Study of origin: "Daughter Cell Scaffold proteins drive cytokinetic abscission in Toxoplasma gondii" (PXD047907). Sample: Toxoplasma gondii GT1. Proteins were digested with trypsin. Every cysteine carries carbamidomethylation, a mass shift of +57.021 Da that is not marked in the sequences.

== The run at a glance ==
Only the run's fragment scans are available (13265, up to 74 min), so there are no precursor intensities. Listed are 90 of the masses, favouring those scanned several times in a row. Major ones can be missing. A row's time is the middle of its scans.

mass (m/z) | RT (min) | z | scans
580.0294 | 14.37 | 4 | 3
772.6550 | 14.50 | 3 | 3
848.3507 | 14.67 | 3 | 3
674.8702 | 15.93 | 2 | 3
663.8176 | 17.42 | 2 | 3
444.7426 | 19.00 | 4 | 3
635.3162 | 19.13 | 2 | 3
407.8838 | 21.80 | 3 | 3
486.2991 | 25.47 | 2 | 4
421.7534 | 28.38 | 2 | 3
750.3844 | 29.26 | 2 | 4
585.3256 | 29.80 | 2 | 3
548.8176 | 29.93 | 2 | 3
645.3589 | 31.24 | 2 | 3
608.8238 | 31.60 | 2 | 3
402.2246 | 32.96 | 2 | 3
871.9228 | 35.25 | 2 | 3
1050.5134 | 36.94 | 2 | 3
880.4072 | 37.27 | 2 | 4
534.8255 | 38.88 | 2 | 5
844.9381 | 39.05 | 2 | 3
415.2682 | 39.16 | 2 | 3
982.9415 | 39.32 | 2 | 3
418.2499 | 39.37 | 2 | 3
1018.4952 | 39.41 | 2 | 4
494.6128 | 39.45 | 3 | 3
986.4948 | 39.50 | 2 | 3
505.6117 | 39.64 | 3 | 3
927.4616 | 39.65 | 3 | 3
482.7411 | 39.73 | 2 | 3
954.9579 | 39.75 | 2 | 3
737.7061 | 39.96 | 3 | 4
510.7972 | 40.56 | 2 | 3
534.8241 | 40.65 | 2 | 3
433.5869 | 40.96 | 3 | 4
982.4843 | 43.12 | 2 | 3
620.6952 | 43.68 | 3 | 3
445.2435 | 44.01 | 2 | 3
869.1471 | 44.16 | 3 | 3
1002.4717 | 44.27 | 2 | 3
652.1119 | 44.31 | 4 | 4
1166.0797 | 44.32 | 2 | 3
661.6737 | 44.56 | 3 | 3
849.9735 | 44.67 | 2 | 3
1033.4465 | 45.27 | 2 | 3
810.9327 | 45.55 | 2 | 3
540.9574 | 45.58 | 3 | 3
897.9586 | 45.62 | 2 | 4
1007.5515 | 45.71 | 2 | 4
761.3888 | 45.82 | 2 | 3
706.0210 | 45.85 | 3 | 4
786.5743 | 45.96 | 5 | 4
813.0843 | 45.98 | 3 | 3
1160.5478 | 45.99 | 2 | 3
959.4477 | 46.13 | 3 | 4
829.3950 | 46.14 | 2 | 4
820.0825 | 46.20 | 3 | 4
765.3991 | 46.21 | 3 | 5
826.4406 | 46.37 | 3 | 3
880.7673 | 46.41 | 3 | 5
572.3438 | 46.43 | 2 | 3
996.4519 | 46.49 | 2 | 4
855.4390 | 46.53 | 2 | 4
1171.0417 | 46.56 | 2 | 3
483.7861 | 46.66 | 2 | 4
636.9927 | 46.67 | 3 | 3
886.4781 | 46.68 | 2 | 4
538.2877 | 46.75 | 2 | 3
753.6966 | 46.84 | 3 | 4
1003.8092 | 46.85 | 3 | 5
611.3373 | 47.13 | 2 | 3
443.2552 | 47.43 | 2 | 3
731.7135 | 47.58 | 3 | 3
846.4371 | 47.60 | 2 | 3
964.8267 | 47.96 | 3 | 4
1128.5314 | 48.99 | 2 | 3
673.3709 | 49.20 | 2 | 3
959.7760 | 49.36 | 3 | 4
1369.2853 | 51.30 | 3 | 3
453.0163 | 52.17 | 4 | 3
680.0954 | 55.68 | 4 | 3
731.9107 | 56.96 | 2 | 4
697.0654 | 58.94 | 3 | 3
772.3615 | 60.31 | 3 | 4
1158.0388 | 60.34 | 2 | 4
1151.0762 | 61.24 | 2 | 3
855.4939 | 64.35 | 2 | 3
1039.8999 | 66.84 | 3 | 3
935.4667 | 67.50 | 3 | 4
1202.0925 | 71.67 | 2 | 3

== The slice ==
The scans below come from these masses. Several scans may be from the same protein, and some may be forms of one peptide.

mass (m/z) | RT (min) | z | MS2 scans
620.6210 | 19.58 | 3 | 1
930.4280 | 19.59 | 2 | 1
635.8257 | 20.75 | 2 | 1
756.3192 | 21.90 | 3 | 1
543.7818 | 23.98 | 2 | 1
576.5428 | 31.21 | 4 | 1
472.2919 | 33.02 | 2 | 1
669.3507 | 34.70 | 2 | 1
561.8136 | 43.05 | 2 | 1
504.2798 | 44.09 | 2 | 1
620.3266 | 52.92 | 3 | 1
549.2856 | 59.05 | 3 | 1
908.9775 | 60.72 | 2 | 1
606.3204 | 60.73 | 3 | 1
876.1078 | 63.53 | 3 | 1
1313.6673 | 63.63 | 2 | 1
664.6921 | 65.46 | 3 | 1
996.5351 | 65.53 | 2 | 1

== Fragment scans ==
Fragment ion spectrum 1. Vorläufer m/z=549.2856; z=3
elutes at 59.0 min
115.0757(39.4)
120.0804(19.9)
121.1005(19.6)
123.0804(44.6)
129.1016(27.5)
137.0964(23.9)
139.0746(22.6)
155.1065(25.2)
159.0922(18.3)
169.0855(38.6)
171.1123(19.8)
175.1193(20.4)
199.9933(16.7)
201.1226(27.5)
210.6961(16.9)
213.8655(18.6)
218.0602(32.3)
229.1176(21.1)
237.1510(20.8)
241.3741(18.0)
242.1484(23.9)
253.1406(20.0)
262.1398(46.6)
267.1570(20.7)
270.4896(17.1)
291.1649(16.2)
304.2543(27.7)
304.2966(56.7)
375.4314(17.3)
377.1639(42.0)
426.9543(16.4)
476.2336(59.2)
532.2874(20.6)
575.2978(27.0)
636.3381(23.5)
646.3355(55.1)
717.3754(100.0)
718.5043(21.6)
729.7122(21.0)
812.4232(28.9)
Peptide: GCLSLLDAVAAVVDDK
Reliability: 0.90
From: Leucine rich repeat protein (TGGT1_313370, S7W864)
Annotation:
- 262.1398: y2
- 377.1639: y3
- 476.2336: y4
- 575.2978: y5
- 646.3355: y6
- 717.3754: y7
- 218.0602: b2
- 129.1016: y1-H2O
- 242.1484: int. AVA

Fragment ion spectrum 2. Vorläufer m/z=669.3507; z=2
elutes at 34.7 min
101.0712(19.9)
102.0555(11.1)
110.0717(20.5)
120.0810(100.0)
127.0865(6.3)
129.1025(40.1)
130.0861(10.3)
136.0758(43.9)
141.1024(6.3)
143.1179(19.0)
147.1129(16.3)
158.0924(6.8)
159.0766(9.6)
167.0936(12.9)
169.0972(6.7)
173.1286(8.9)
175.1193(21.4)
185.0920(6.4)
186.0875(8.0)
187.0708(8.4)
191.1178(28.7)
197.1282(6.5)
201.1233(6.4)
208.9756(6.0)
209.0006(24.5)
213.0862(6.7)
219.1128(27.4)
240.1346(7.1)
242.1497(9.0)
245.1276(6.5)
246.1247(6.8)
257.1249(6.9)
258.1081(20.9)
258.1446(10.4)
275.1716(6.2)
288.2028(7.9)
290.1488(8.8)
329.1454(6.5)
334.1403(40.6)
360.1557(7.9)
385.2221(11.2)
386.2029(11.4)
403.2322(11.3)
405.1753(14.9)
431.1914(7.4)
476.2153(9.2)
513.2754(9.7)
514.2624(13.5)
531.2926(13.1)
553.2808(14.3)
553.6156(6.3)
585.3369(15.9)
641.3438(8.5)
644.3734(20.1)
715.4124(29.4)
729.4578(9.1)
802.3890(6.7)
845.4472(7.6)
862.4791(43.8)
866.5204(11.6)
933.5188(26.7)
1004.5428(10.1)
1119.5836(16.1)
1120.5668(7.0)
Peptide: FADAAFALQQQK
Reliability: 0.99
From: Replication factor-a protein 1 (Rpa1) subfamily protein (TGGT1_236080, S7VZM2)
Annotation:
- 147.1129: y1
- 275.1716: y2
- 403.2322: y3
- 531.2926: y4
- 644.3734: y5
- 715.4124: y6
- 862.4791: y7
- 933.5188: y8
- 1004.5428: y9
- 1119.5836: y10
- 219.1128: b2
- 334.1403: b3
- 405.1753: b4
- 476.2153: b5
- 129.1025: y1-H2O
- 130.0861: y1-NH3
- 258.1446: y2-NH3
- 385.2221: y3-H2O
- 386.2029: y3-NH3
- 513.2754: y4-H2O
- 514.2624: y4-NH3
- 845.4472: y7-NH3
- 191.1178: a2
- 159.0766: int. AD-CO
- 187.0708: int. AD
- 242.1497: int. LQ
- 257.1249: int. QQ
- 258.1081: int. ADA
- 290.1488: int. AAF
- 329.1454: int. ADAA
- 101.0712: imm(Q)
- 120.0810: imm(F)

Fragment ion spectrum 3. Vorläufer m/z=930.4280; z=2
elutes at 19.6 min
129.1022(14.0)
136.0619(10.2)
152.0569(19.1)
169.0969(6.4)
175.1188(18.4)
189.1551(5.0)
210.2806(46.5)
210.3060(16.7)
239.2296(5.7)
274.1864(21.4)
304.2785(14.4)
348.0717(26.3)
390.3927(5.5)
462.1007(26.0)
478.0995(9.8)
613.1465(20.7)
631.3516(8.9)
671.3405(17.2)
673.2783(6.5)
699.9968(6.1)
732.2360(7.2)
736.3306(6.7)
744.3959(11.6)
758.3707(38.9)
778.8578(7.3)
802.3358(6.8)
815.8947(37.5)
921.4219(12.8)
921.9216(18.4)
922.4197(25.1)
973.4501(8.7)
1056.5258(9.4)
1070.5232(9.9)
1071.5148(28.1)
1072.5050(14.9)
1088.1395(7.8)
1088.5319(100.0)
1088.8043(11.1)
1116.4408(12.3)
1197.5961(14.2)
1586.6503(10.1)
Peptide: GGDDATRENAEVGGQEVR
Reliability: 0.90
From: Leucine rich repeat protein (TGGT1_313370, S7W864)
Annotation:
- 175.1188: y1
- 274.1864: y2
- 744.3959: y7
- 758.3707: y14++
- 815.8947: y15++
- 673.2783: b7
- 802.3358: b8
- 1116.4408: b11
- 1586.6503: b16
- 921.4219: precursor-H2O++
- 921.9216: precursor-NH3++
- 922.4197: precursor-NH3++ M+1

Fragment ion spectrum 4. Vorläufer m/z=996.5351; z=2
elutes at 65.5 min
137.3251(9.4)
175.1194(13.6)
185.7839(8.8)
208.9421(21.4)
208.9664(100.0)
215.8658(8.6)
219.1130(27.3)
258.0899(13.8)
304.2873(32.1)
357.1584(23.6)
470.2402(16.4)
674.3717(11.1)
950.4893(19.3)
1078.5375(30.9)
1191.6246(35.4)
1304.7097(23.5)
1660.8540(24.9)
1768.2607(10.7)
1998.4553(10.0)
Peptide: AFLPCVLLQEFSLAVER
Reliability: 0.99
From: Leucine rich repeat protein (TGGT1_313370, S7W864)
Annotation:
- 175.1194: y1
- 674.3717: y6
- 950.4893: y8
- 1078.5375: y9
- 1191.6246: y10
- 1304.7097: y11
- 1660.8540: y14
- 219.1130: b2
- 258.0899: int. PC
- 357.1584: int. PCV
- 470.2402: int. LPCV

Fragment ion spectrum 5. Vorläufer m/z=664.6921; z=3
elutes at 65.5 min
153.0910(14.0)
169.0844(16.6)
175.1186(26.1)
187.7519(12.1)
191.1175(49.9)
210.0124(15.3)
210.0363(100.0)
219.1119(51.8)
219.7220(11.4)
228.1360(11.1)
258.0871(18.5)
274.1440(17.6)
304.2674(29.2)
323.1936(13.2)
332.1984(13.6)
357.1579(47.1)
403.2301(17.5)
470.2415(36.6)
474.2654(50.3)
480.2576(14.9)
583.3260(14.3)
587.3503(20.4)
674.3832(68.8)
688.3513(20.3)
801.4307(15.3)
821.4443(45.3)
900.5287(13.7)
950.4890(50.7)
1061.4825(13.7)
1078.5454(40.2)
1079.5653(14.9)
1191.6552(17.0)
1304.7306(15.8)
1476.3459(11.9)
The same neutral mass as scan 4, at another charge and at about the same time. The peaks in common include that scan's b2, y1, y6, y8, y9 and y11.
Peptide: AFLPCVLLQEFSLAVER
Reliability: 0.99
From: Leucine rich repeat protein (TGGT1_313370, S7W864)
Annotation:
- 175.1186: y1
- 403.2301: y3
- 474.2654: y4
- 587.3503: y5
- 674.3832: y6
- 821.4443: y7
- 950.4890: y8
- 1078.5454: y9
- 1191.6552: y10
- 1304.7306: y11
- 219.1119: b2
- 332.1984: b3
- 688.3513: b6
- 801.4307: b7
- 191.1175: a2
- 357.1579: int. PCV
- 470.2415: int. LPCV
- 583.3260: int. PCVLL

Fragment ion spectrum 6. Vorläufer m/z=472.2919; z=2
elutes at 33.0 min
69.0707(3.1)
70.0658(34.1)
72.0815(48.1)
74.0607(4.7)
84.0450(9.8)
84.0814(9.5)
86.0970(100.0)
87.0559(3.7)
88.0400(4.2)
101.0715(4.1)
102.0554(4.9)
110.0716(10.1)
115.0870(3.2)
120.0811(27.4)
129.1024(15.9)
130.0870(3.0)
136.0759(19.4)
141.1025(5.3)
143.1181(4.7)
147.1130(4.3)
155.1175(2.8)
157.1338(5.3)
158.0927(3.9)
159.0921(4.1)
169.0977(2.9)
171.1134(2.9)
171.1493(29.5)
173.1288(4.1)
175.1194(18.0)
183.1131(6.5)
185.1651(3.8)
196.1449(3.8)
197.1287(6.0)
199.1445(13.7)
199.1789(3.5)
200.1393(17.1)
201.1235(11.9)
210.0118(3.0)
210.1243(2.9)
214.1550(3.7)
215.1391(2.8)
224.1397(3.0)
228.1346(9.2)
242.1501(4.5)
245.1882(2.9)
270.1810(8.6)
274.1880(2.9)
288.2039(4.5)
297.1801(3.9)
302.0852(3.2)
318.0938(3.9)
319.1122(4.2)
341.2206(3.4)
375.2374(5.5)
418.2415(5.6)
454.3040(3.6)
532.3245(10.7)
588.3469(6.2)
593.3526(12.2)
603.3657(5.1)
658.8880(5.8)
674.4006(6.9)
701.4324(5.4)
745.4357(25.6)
Peptide: VVAAAPLFR
Reliability: 0.98
From: Replication factor-a protein 1 (Rpa1) subfamily protein (TGGT1_236080, S7VZM2)
Annotation:
- 175.1194: y1
- 532.3245: y4
- 603.3657: y5
- 674.4006: y6
- 745.4357: y7
- 199.1445: b2
- 270.1810: b3
- 341.2206: b4
- 158.0927: y1-NH3
- 418.2415: y3-NH3
- 171.1493: a2
- 141.1025: int. AP-CO
- 143.1181: int. VA-CO
- 169.0977: int. AP
- 171.1134: int. VA
- 242.1501: int. VAA
- 70.0658: imm(P)
- 72.0815: imm(V)
- 86.0970: imm(L/I)
- 120.0811: imm(F)

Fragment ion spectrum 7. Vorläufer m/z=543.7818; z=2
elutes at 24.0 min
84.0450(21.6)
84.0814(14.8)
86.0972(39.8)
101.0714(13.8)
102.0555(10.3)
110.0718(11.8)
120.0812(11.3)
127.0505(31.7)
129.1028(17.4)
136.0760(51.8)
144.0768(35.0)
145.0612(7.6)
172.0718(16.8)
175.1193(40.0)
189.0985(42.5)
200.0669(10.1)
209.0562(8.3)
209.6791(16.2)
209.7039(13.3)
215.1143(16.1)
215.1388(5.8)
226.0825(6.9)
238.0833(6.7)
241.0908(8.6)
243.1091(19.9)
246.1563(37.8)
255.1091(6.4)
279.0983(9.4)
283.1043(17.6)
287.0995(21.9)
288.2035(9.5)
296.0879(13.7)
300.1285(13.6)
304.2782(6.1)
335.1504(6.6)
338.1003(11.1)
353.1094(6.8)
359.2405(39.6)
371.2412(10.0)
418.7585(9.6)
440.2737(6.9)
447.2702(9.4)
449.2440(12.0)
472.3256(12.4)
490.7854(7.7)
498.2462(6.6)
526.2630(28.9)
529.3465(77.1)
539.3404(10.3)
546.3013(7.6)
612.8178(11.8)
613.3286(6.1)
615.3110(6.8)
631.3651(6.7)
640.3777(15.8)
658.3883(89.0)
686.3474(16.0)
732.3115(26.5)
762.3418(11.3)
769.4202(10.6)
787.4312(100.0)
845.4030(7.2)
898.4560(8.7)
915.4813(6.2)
Peptide: no reliable match

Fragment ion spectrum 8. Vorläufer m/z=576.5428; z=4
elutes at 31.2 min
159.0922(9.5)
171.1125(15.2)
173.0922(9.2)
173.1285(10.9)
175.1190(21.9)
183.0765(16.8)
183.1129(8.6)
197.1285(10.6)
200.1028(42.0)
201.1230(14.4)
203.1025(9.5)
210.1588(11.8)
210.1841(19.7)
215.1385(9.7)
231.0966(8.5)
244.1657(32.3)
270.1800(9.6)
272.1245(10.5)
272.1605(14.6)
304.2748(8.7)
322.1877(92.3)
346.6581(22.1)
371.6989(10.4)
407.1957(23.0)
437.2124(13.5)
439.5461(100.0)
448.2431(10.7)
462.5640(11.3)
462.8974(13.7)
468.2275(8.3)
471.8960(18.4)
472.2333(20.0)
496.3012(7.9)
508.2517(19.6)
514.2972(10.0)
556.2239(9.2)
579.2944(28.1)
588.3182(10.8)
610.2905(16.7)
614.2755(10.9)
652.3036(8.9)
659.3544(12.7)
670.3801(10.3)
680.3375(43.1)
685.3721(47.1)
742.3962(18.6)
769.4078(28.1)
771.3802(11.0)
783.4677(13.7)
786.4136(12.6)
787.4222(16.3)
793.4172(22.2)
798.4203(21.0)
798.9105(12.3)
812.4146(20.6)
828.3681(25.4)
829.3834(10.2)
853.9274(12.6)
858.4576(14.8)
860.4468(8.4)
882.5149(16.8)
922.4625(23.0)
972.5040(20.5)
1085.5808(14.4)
Peptide: RPGHEDANWRPPPLTAADFR
Reliability: 0.99
From: Leucine rich repeat protein (TGGT1_313370, S7W864)
Annotation:
- 175.1190: y1
- 322.1877: y2
- 437.2124: y3
- 508.2517: y4
- 579.2944: y5
- 680.3375: y6
- 793.4172: y7
- 448.2431: b4
- 346.6581: b6++
- 610.2905: b10++
- 407.1957: b10+++
- 439.5461: b11+++
- 471.8960: b12+++
- 812.4146: b14++
- 853.9274: b15-H2O++
- 159.0922: imm(W)
- 472.2333: b12+++ M+1

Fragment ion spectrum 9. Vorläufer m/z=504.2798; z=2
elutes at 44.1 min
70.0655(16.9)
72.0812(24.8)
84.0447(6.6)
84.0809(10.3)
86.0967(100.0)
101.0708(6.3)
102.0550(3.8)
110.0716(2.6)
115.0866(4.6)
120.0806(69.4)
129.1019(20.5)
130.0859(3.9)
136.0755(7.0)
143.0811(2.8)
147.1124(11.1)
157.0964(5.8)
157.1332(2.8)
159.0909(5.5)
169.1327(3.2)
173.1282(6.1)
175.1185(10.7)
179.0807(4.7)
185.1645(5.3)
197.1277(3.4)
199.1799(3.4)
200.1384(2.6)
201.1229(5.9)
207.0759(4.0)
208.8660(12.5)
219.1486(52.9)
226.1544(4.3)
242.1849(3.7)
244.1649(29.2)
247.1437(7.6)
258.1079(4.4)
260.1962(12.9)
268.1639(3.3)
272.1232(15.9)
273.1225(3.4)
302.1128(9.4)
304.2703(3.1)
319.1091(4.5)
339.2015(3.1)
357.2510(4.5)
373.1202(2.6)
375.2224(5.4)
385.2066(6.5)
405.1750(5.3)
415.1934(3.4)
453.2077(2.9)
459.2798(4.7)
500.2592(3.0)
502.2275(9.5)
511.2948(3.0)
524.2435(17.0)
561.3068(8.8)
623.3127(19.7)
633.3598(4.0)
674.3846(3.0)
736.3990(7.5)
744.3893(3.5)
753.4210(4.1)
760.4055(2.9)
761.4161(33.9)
Peptide: FVSLWDLK
Reliability: 0.99
From: RbAp46 (TGGT1_247250, S7V0Y8)
Annotation:
- 147.1124: y1
- 260.1962: y2
- 375.2224: y3
- 561.3068: y4
- 674.3846: y5
- 761.4161: y6
- 247.1437: b2
- 129.1019: y1-H2O
- 130.0859: y1-NH3
- 242.1849: y2-H2O
- 744.3893: y6-NH3
- 219.1486: a2
- 173.1282: int. SL-CO
- 201.1229: int. SL
- 302.1128: int. WD
- 415.1934: int. LWD
- 502.2275: int. SLWD
- 72.0812: imm(V)
- 84.0809: imm(K-NH3)
- 86.0967: imm(L/I)
- 120.0806: imm(F)
- 159.0909: imm(W)

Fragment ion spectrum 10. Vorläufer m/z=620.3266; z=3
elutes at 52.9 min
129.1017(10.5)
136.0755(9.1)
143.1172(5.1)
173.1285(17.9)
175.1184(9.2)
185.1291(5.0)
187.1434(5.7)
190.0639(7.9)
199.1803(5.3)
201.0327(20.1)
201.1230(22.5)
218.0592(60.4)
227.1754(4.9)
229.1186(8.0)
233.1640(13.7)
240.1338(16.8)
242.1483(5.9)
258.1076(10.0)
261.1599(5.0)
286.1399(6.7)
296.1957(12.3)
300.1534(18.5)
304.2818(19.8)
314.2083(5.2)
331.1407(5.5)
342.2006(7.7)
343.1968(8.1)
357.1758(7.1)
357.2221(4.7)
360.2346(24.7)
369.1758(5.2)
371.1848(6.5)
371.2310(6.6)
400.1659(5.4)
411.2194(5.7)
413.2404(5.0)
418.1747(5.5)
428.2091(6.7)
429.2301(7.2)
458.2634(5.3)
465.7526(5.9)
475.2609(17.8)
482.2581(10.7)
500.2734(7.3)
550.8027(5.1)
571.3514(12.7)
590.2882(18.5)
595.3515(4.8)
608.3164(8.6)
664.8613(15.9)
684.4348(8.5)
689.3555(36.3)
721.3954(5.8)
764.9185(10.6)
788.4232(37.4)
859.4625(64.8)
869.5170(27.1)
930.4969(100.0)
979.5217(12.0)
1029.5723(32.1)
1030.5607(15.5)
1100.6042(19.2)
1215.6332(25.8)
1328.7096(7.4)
Against scan 1, this peptide measures about 213.12 Da heavier. Recurring here: that scan's b2. Shifted by that mass: scan 1's y2 to 475.2609 (y4 here), y3 to 590.2882 (y5 here), y4 to 689.3555 (y6 here), y5 to 788.4232 (y7 here), y6 to 859.4625 (y8 here).
Peptide: GCLSLLDAVAAVVDDKGR
Reliability: 0.99
From: Leucine rich repeat protein (TGGT1_313370, S7W864)
Annotation:
- 175.1184: y1
- 360.2346: y3
- 475.2609: y4
- 590.2882: y5
- 689.3555: y6
- 788.4232: y7
- 859.4625: y8
- 930.4969: y9
- 465.7526: y9++
- 1029.5723: y10
- 1100.6042: y11
- 550.8027: y11++
- 1215.6332: y12
- 608.3164: y12++
- 1328.7096: y13
- 664.8613: y13++
- 721.3954: y14++
- 764.9185: y15++
- 218.0592: b2
- 331.1407: b3
- 418.1747: b4
- 400.1659: b4-H2O
- 190.0639: a2
- 173.1285: int. LS-CO
- 199.1803: int. LL-CO
- 201.1230: int. LS
- 227.1754: int. LL
- 229.1186: int. LD
- 242.1483: int. AVA
- 286.1399: int. DAV
- 296.1957: int. LSL-H2O
- 300.1534: int. LDA
- 314.2083: int. LSL
- 342.2006: int. LLD
- 357.1758: int. DAVA
- 413.2404: int. LLDA
- 429.2301: int. SLLD

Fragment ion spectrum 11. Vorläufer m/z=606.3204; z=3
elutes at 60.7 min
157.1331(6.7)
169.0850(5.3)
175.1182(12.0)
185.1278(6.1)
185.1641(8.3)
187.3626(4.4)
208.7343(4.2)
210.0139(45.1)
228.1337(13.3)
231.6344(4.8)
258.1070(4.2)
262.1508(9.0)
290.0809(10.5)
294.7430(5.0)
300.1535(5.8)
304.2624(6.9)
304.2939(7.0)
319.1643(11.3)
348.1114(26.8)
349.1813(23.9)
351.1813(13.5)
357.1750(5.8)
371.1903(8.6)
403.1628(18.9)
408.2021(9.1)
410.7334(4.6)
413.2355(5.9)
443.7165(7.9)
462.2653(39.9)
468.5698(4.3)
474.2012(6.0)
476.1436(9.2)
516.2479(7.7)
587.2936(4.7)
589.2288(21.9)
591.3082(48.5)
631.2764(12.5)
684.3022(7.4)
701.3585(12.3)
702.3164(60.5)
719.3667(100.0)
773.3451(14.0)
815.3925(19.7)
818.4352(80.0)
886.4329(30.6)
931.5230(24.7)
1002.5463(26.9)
Peptide: CELIDAIAIVQELSSR
Reliability: 0.99
From: Leucine rich repeat protein (TGGT1_313370, S7W864)
Annotation:
- 175.1182: y1
- 262.1508: y2
- 349.1813: y3
- 462.2653: y4
- 231.6344: y4++
- 591.3082: y5
- 719.3667: y6
- 818.4352: y7
- 931.5230: y8
- 1002.5463: y9
- 290.0809: b2
- 403.1628: b3
- 516.2479: b4
- 631.2764: b5
- 702.3164: b6
- 815.3925: b7
- 886.4329: b8
- 701.3585: y6-H2O
- 351.1813: y6-H2O++
- 684.3022: b6-H2O
- 157.1331: int. AI-CO
- 185.1278: int. AI
- 228.1337: int. VQ
- 258.1070: int. QE
- 300.1535: int. IDA
- 357.1750: int. VQE
- 371.1903: int. QEL
- 413.2355: int. LIDA

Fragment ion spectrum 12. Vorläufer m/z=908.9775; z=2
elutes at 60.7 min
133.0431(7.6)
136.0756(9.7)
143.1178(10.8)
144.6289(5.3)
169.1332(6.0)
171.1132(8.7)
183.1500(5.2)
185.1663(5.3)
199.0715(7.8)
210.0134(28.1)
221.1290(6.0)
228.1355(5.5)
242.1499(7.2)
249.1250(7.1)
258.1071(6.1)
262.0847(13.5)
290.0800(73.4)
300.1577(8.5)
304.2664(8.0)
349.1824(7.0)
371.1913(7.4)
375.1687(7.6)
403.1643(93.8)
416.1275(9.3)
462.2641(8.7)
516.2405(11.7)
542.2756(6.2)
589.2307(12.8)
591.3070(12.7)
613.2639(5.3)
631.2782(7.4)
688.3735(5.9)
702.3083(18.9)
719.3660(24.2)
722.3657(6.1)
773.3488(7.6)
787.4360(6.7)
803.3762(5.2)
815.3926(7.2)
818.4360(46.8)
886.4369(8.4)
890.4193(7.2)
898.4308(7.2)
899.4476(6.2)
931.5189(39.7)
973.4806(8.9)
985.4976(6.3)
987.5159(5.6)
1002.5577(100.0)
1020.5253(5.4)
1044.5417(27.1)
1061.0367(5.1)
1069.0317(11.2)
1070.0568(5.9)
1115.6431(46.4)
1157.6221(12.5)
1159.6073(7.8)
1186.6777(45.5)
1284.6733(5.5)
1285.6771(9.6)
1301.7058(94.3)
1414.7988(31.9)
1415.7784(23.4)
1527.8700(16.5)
The same neutral mass as scan 11, in a different charge state and at about the same time. Shared peaks include scan 11's b8, y3, y4, y5, y6, y7, y8 and y9.
Peptide: CELIDAIAIVQELSSR
Reliability: 0.99
From: Leucine rich repeat protein (TGGT1_313370, S7W864)
Annotation:
- 349.1824: y3
- 462.2641: y4
- 591.3070: y5
- 719.3660: y6
- 818.4360: y7
- 931.5189: y8
- 1002.5577: y9
- 1115.6431: y10
- 1186.6777: y11
- 1301.7058: y12
- 1414.7988: y13
- 1527.8700: y14
- 290.0800: b2
- 403.1643: b3
- 631.2782: b5
- 702.3083: b6
- 815.3926: b7
- 886.4369: b8
- 1284.6733: y12-NH3
- 613.2639: b5-H2O
- 133.0431: a1
- 262.0847: a2
- 375.1687: a3
- 228.1355: int. VQ
- 258.1071: int. QE
- 371.1913: int. QEL

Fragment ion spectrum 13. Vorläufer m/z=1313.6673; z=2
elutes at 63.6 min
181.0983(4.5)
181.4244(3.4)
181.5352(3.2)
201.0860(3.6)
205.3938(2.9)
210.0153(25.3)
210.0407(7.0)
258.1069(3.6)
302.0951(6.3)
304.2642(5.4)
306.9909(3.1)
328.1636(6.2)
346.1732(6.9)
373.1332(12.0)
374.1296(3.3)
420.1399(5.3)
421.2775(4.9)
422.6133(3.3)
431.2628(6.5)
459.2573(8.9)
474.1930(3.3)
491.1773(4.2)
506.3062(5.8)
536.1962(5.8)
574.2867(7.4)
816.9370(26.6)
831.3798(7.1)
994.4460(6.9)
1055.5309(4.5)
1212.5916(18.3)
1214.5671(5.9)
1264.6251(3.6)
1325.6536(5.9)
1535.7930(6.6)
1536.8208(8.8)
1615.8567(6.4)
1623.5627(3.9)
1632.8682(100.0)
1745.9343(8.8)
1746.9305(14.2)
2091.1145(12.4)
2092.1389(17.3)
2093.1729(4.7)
Peptide: DGEAYPTFLPPLIGTGFTNEAFLR
Reliability: 0.90
From: Leucine rich repeat protein (TGGT1_313370, S7W864)
Annotation:
- 506.3062: y4
- 1212.5916: y11
- 1632.8682: y15
- 816.9370: y15++
- 1745.9343: y16
- 2091.1145: y19
- 302.0951: b3
- 373.1332: b4
- 536.1962: b5
- 994.4460: b9
- 201.0860: int. EA
- 258.1069: int. GEA
- 328.1636: int. PTF-H2O
- 346.1732: int. PTF
- 421.2775: int. LPPL
- 459.2573: int. PTFL
- 1746.9305: y16 M+1

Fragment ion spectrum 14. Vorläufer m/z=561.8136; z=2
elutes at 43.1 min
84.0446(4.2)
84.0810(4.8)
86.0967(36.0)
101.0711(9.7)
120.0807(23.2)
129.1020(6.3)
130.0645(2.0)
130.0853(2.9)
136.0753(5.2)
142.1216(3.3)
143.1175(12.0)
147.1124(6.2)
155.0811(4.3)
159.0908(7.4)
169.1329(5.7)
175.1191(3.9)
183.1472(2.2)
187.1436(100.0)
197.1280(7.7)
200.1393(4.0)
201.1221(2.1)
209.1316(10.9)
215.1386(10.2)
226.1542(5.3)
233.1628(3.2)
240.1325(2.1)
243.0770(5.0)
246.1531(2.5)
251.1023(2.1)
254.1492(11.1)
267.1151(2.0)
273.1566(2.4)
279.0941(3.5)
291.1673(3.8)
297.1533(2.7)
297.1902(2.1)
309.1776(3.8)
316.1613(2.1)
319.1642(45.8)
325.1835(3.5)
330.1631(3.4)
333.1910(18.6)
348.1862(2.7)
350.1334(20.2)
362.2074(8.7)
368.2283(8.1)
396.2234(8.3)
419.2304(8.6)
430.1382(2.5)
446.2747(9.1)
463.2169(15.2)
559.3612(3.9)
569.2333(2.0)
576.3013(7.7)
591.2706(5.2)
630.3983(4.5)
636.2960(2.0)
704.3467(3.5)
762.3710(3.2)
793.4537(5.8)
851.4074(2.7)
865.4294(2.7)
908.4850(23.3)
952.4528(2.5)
Peptide: TIDYALLWK
Reliability: 0.99
From: Leucine rich repeat protein (TGGT1_313370, S7W864)
Annotation:
- 147.1124: y1
- 333.1910: y2
- 446.2747: y3
- 559.3612: y4
- 630.3983: y5
- 793.4537: y6
- 908.4850: y7
- 215.1386: b2
- 330.1631: b3
- 129.1020: y1-H2O
- 130.0853: y1-NH3
- 316.1613: y2-NH3
- 197.1280: b2-H2O
- 187.1436: a2
- 251.1023: int. DY-CO
- 279.0941: int. DY
- 350.1334: int. DYA
- 463.2169: int. IDYA
- 84.0810: imm(K-NH3)
- 86.0967: imm(L/I)
- 136.0753: imm(Y)
- 159.0908: imm(W)

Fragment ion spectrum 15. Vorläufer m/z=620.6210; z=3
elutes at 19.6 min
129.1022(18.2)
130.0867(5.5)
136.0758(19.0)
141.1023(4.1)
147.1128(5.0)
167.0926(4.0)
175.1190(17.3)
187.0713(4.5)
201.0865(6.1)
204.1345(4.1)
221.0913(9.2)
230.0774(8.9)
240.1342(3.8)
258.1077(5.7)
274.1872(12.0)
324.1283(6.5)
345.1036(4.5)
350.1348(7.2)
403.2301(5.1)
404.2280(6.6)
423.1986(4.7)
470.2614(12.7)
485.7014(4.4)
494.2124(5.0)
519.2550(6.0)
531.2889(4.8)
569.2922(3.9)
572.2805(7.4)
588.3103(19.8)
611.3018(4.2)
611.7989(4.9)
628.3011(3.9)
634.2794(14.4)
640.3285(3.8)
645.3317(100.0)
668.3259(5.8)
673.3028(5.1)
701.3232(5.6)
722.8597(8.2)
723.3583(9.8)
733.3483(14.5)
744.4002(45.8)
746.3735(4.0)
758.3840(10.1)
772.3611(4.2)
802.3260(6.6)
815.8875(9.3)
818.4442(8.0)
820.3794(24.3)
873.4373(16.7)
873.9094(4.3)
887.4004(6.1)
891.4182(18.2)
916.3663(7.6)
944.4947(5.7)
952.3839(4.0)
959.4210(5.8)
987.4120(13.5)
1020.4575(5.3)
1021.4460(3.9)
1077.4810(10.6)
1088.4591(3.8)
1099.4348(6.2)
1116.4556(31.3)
Same neutral mass as scan 3, at another charge and at about the same time. The peaks in common include that scan's b8, b11, y1, y2, y7, y14++ and y15++.
Peptide: GGDDATRENAEVGGQEVR
Reliability: 0.99
From: Leucine rich repeat protein (TGGT1_313370, S7W864)
Annotation:
- 175.1190: y1
- 274.1872: y2
- 403.2301: y3
- 531.2889: y4
- 588.3103: y5
- 645.3317: y6
- 744.4002: y7
- 873.4373: y8
- 722.8597: y13++
- 758.3840: y14++
- 815.8875: y15++
- 230.0774: b3
- 345.1036: b4
- 802.3260: b8
- 987.4120: b10
- 494.2124: b10++
- 1116.4556: b11
- 628.3011: y6-NH3
- 485.7014: b10-NH3++
- 1099.4348: b11-NH3
- 959.4210: a10
- 1088.4591: a11
- 187.0713: int. DA
- 201.0865: int. AE
- 258.1077: int. QE
- 723.3583: y13++ M+1
Looks chimeric with: YGEASVDDTQR/2 at m/z 620.78, with b2 221.0913, b3 350.1348, y3 404.2280, y4 519.2550, y5 634.2794, y6 733.3483, y7 820.3794, y8 891.4182, y9 1020.4575, y10 1077.4810

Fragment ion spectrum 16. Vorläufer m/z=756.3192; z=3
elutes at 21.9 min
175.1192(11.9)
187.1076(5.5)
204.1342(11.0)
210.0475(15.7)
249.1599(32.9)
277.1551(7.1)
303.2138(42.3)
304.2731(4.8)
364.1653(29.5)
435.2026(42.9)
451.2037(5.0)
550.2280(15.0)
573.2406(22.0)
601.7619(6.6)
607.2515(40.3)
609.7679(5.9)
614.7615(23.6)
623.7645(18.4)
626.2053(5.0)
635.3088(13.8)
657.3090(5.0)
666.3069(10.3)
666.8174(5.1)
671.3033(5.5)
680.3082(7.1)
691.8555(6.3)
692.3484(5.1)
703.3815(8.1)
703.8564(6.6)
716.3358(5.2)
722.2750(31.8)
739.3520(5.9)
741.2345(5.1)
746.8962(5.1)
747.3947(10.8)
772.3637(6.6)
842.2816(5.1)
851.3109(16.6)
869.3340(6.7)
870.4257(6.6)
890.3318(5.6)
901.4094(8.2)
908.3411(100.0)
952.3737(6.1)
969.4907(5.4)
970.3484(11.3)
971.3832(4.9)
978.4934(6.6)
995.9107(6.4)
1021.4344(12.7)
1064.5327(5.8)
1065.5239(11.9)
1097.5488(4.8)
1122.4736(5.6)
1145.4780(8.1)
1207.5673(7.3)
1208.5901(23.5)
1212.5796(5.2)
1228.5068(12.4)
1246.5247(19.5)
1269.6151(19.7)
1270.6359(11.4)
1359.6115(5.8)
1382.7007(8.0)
Peptide: unidentified

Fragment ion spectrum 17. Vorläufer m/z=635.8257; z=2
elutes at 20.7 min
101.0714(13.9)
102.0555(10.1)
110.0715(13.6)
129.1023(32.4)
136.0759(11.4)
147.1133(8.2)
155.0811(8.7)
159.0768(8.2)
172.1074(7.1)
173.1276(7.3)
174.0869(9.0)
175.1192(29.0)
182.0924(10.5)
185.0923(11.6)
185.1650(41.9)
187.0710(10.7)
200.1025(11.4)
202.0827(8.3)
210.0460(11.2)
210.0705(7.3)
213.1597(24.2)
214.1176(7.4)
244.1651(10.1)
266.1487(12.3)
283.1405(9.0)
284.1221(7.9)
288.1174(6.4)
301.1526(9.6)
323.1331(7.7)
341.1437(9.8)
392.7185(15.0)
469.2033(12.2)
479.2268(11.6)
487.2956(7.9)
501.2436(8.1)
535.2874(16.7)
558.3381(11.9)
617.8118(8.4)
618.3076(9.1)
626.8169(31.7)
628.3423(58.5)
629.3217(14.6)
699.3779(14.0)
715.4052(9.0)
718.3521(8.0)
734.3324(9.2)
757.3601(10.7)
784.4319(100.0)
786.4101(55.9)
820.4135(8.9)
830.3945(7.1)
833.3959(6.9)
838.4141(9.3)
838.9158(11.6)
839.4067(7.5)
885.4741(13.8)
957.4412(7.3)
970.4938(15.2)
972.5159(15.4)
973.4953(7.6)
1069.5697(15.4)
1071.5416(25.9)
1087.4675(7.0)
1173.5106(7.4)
Peptide: QATGEPEAAAAVR
Reliability: 0.99
From: Replication factor-a protein 1 (Rpa1) subfamily protein (TGGT1_236080, S7VZM2)
Annotation:
- 175.1192: y1
- 487.2956: y5
- 558.3381: y6
- 784.4319: y8
- 392.7185: y8++
- 970.4938: y10
- 1071.5416: y11
- 200.1025: b2
- 301.1526: b3
- 182.0924: b2-H2O
- 283.1405: b3-H2O
- 284.1221: b3-NH3
- 341.1437: b4-NH3
- 469.2033: b5-H2O
- 101.0714: a1
- 172.1074: a2
- 626.8169: precursor-H2O++
- 214.1176: int. AAA
- 288.1174: int. TGE
- 102.0555: imm(E)

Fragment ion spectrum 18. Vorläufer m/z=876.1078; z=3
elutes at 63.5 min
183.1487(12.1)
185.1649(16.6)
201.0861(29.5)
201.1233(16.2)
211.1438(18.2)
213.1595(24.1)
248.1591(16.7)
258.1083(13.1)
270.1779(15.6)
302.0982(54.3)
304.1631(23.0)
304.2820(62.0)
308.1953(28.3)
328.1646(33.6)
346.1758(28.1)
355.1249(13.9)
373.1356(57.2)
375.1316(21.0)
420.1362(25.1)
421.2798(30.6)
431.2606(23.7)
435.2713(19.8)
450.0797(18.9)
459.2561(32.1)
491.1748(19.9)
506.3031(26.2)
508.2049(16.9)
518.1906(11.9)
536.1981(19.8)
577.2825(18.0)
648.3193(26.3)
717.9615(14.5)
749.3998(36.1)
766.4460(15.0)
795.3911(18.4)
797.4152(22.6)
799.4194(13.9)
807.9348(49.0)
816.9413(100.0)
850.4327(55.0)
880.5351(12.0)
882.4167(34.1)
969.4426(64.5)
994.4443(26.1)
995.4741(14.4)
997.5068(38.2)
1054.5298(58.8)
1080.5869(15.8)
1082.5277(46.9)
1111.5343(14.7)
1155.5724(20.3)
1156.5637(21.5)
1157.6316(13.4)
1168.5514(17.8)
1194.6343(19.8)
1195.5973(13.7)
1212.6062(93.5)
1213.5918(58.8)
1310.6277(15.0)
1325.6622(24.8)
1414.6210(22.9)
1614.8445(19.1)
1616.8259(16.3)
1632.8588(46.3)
Same neutral mass as scan 13, at another charge and at about the same time. Shared peaks include that scan's b3, b4, b5, b9, y4, y11, y15 and y15++.
Peptide: DGEAYPTFLPPLIGTGFTNEAFLR
Reliability: 0.99
From: Leucine rich repeat protein (TGGT1_313370, S7W864)
Annotation:
- 435.2713: y3
- 506.3031: y4
- 749.3998: y6
- 850.4327: y7
- 997.5068: y8
- 1054.5298: y9
- 1155.5724: y10
- 1212.6062: y11
- 1325.6622: y12
- 1632.8588: y15
- 816.9413: y15++
- 302.0982: b3
- 373.1356: b4
- 536.1981: b5
- 994.4443: b9
- 1195.5973: y11-NH3
- 1614.8445: y15-H2O
- 807.9348: y15-H2O++
- 355.1249: b4-H2O
- 518.1906: b5-H2O
- 508.2049: a5
- 183.1487: int. LP-CO
- 201.0861: int. EA
- 211.1438: int. LP
- 258.1083: int. GEA
- 308.1953: int. LPP
- 328.1646: int. PTF-H2O
- 346.1758: int. PTF
- 421.2798: int. LPPL
- 459.2561: int. PTFL

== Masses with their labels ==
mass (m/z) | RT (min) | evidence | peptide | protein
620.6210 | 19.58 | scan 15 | GGDDATRENAEVGGQEVR | Leucine rich repeat protein (S7W864)
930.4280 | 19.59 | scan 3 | GGDDATRENAEVGGQEVR | Leucine rich repeat protein (S7W864)
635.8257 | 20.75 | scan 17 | QATGEPEAAAAVR | Replication factor-a protein 1 (Rpa1) subfamily protein (S7VZM2)
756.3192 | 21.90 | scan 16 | unknown | -
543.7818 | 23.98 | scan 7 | unknown | -
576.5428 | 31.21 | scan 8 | RPGHEDANWRPPPLTAADFR | Leucine rich repeat protein (S7W864)
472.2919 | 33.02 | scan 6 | VVAAAPLFR | Replication factor-a protein 1 (Rpa1) subfamily protein (S7VZM2)
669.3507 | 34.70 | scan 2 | FADAAFALQQQK | Replication factor-a protein 1 (Rpa1) subfamily protein (S7VZM2)
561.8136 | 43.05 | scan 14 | TIDYALLWK | Leucine rich repeat protein (S7W864)
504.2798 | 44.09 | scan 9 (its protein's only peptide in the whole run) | FVSLWDLK | RbAp46 (S7V0Y8) (rests on one peptide)
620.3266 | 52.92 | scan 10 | GCLSLLDAVAAVVDDKGR | Leucine rich repeat protein (S7W864)
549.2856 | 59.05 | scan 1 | GCLSLLDAVAAVVDDK | Leucine rich repeat protein (S7W864)
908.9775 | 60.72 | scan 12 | CELIDAIAIVQELSSR | Leucine rich repeat protein (S7W864)
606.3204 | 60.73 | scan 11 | CELIDAIAIVQELSSR | Leucine rich repeat protein (S7W864)
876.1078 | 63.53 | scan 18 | DGEAYPTFLPPLIGTGFTNEAFLR | Leucine rich repeat protein (S7W864)
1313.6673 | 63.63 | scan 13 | DGEAYPTFLPPLIGTGFTNEAFLR | Leucine rich repeat protein (S7W864)
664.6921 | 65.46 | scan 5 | AFLPCVLLQEFSLAVER | Leucine rich repeat protein (S7W864)
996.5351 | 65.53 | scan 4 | AFLPCVLLQEFSLAVER | Leucine rich repeat protein (S7W864)

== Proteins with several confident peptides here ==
- Scans 1, 3, 4, 5, 8, 10, 11, 12, 13, 14, 15 and 18: 8 peptides of Leucine rich repeat protein (TGGT1_313370, S7W864). These scans cover residues 255-272, 556-573, 882-890, 945-961, 972-991, 1102-1125 and 1391-1406 of its 1687 residues.
- Scans 2, 6 and 17: 3 peptides of Replication factor-a protein 1 (Rpa1) subfamily protein (TGGT1_236080, S7VZM2). These scans cover residues 92-103, 359-371 and 871-879 of its 904 residues.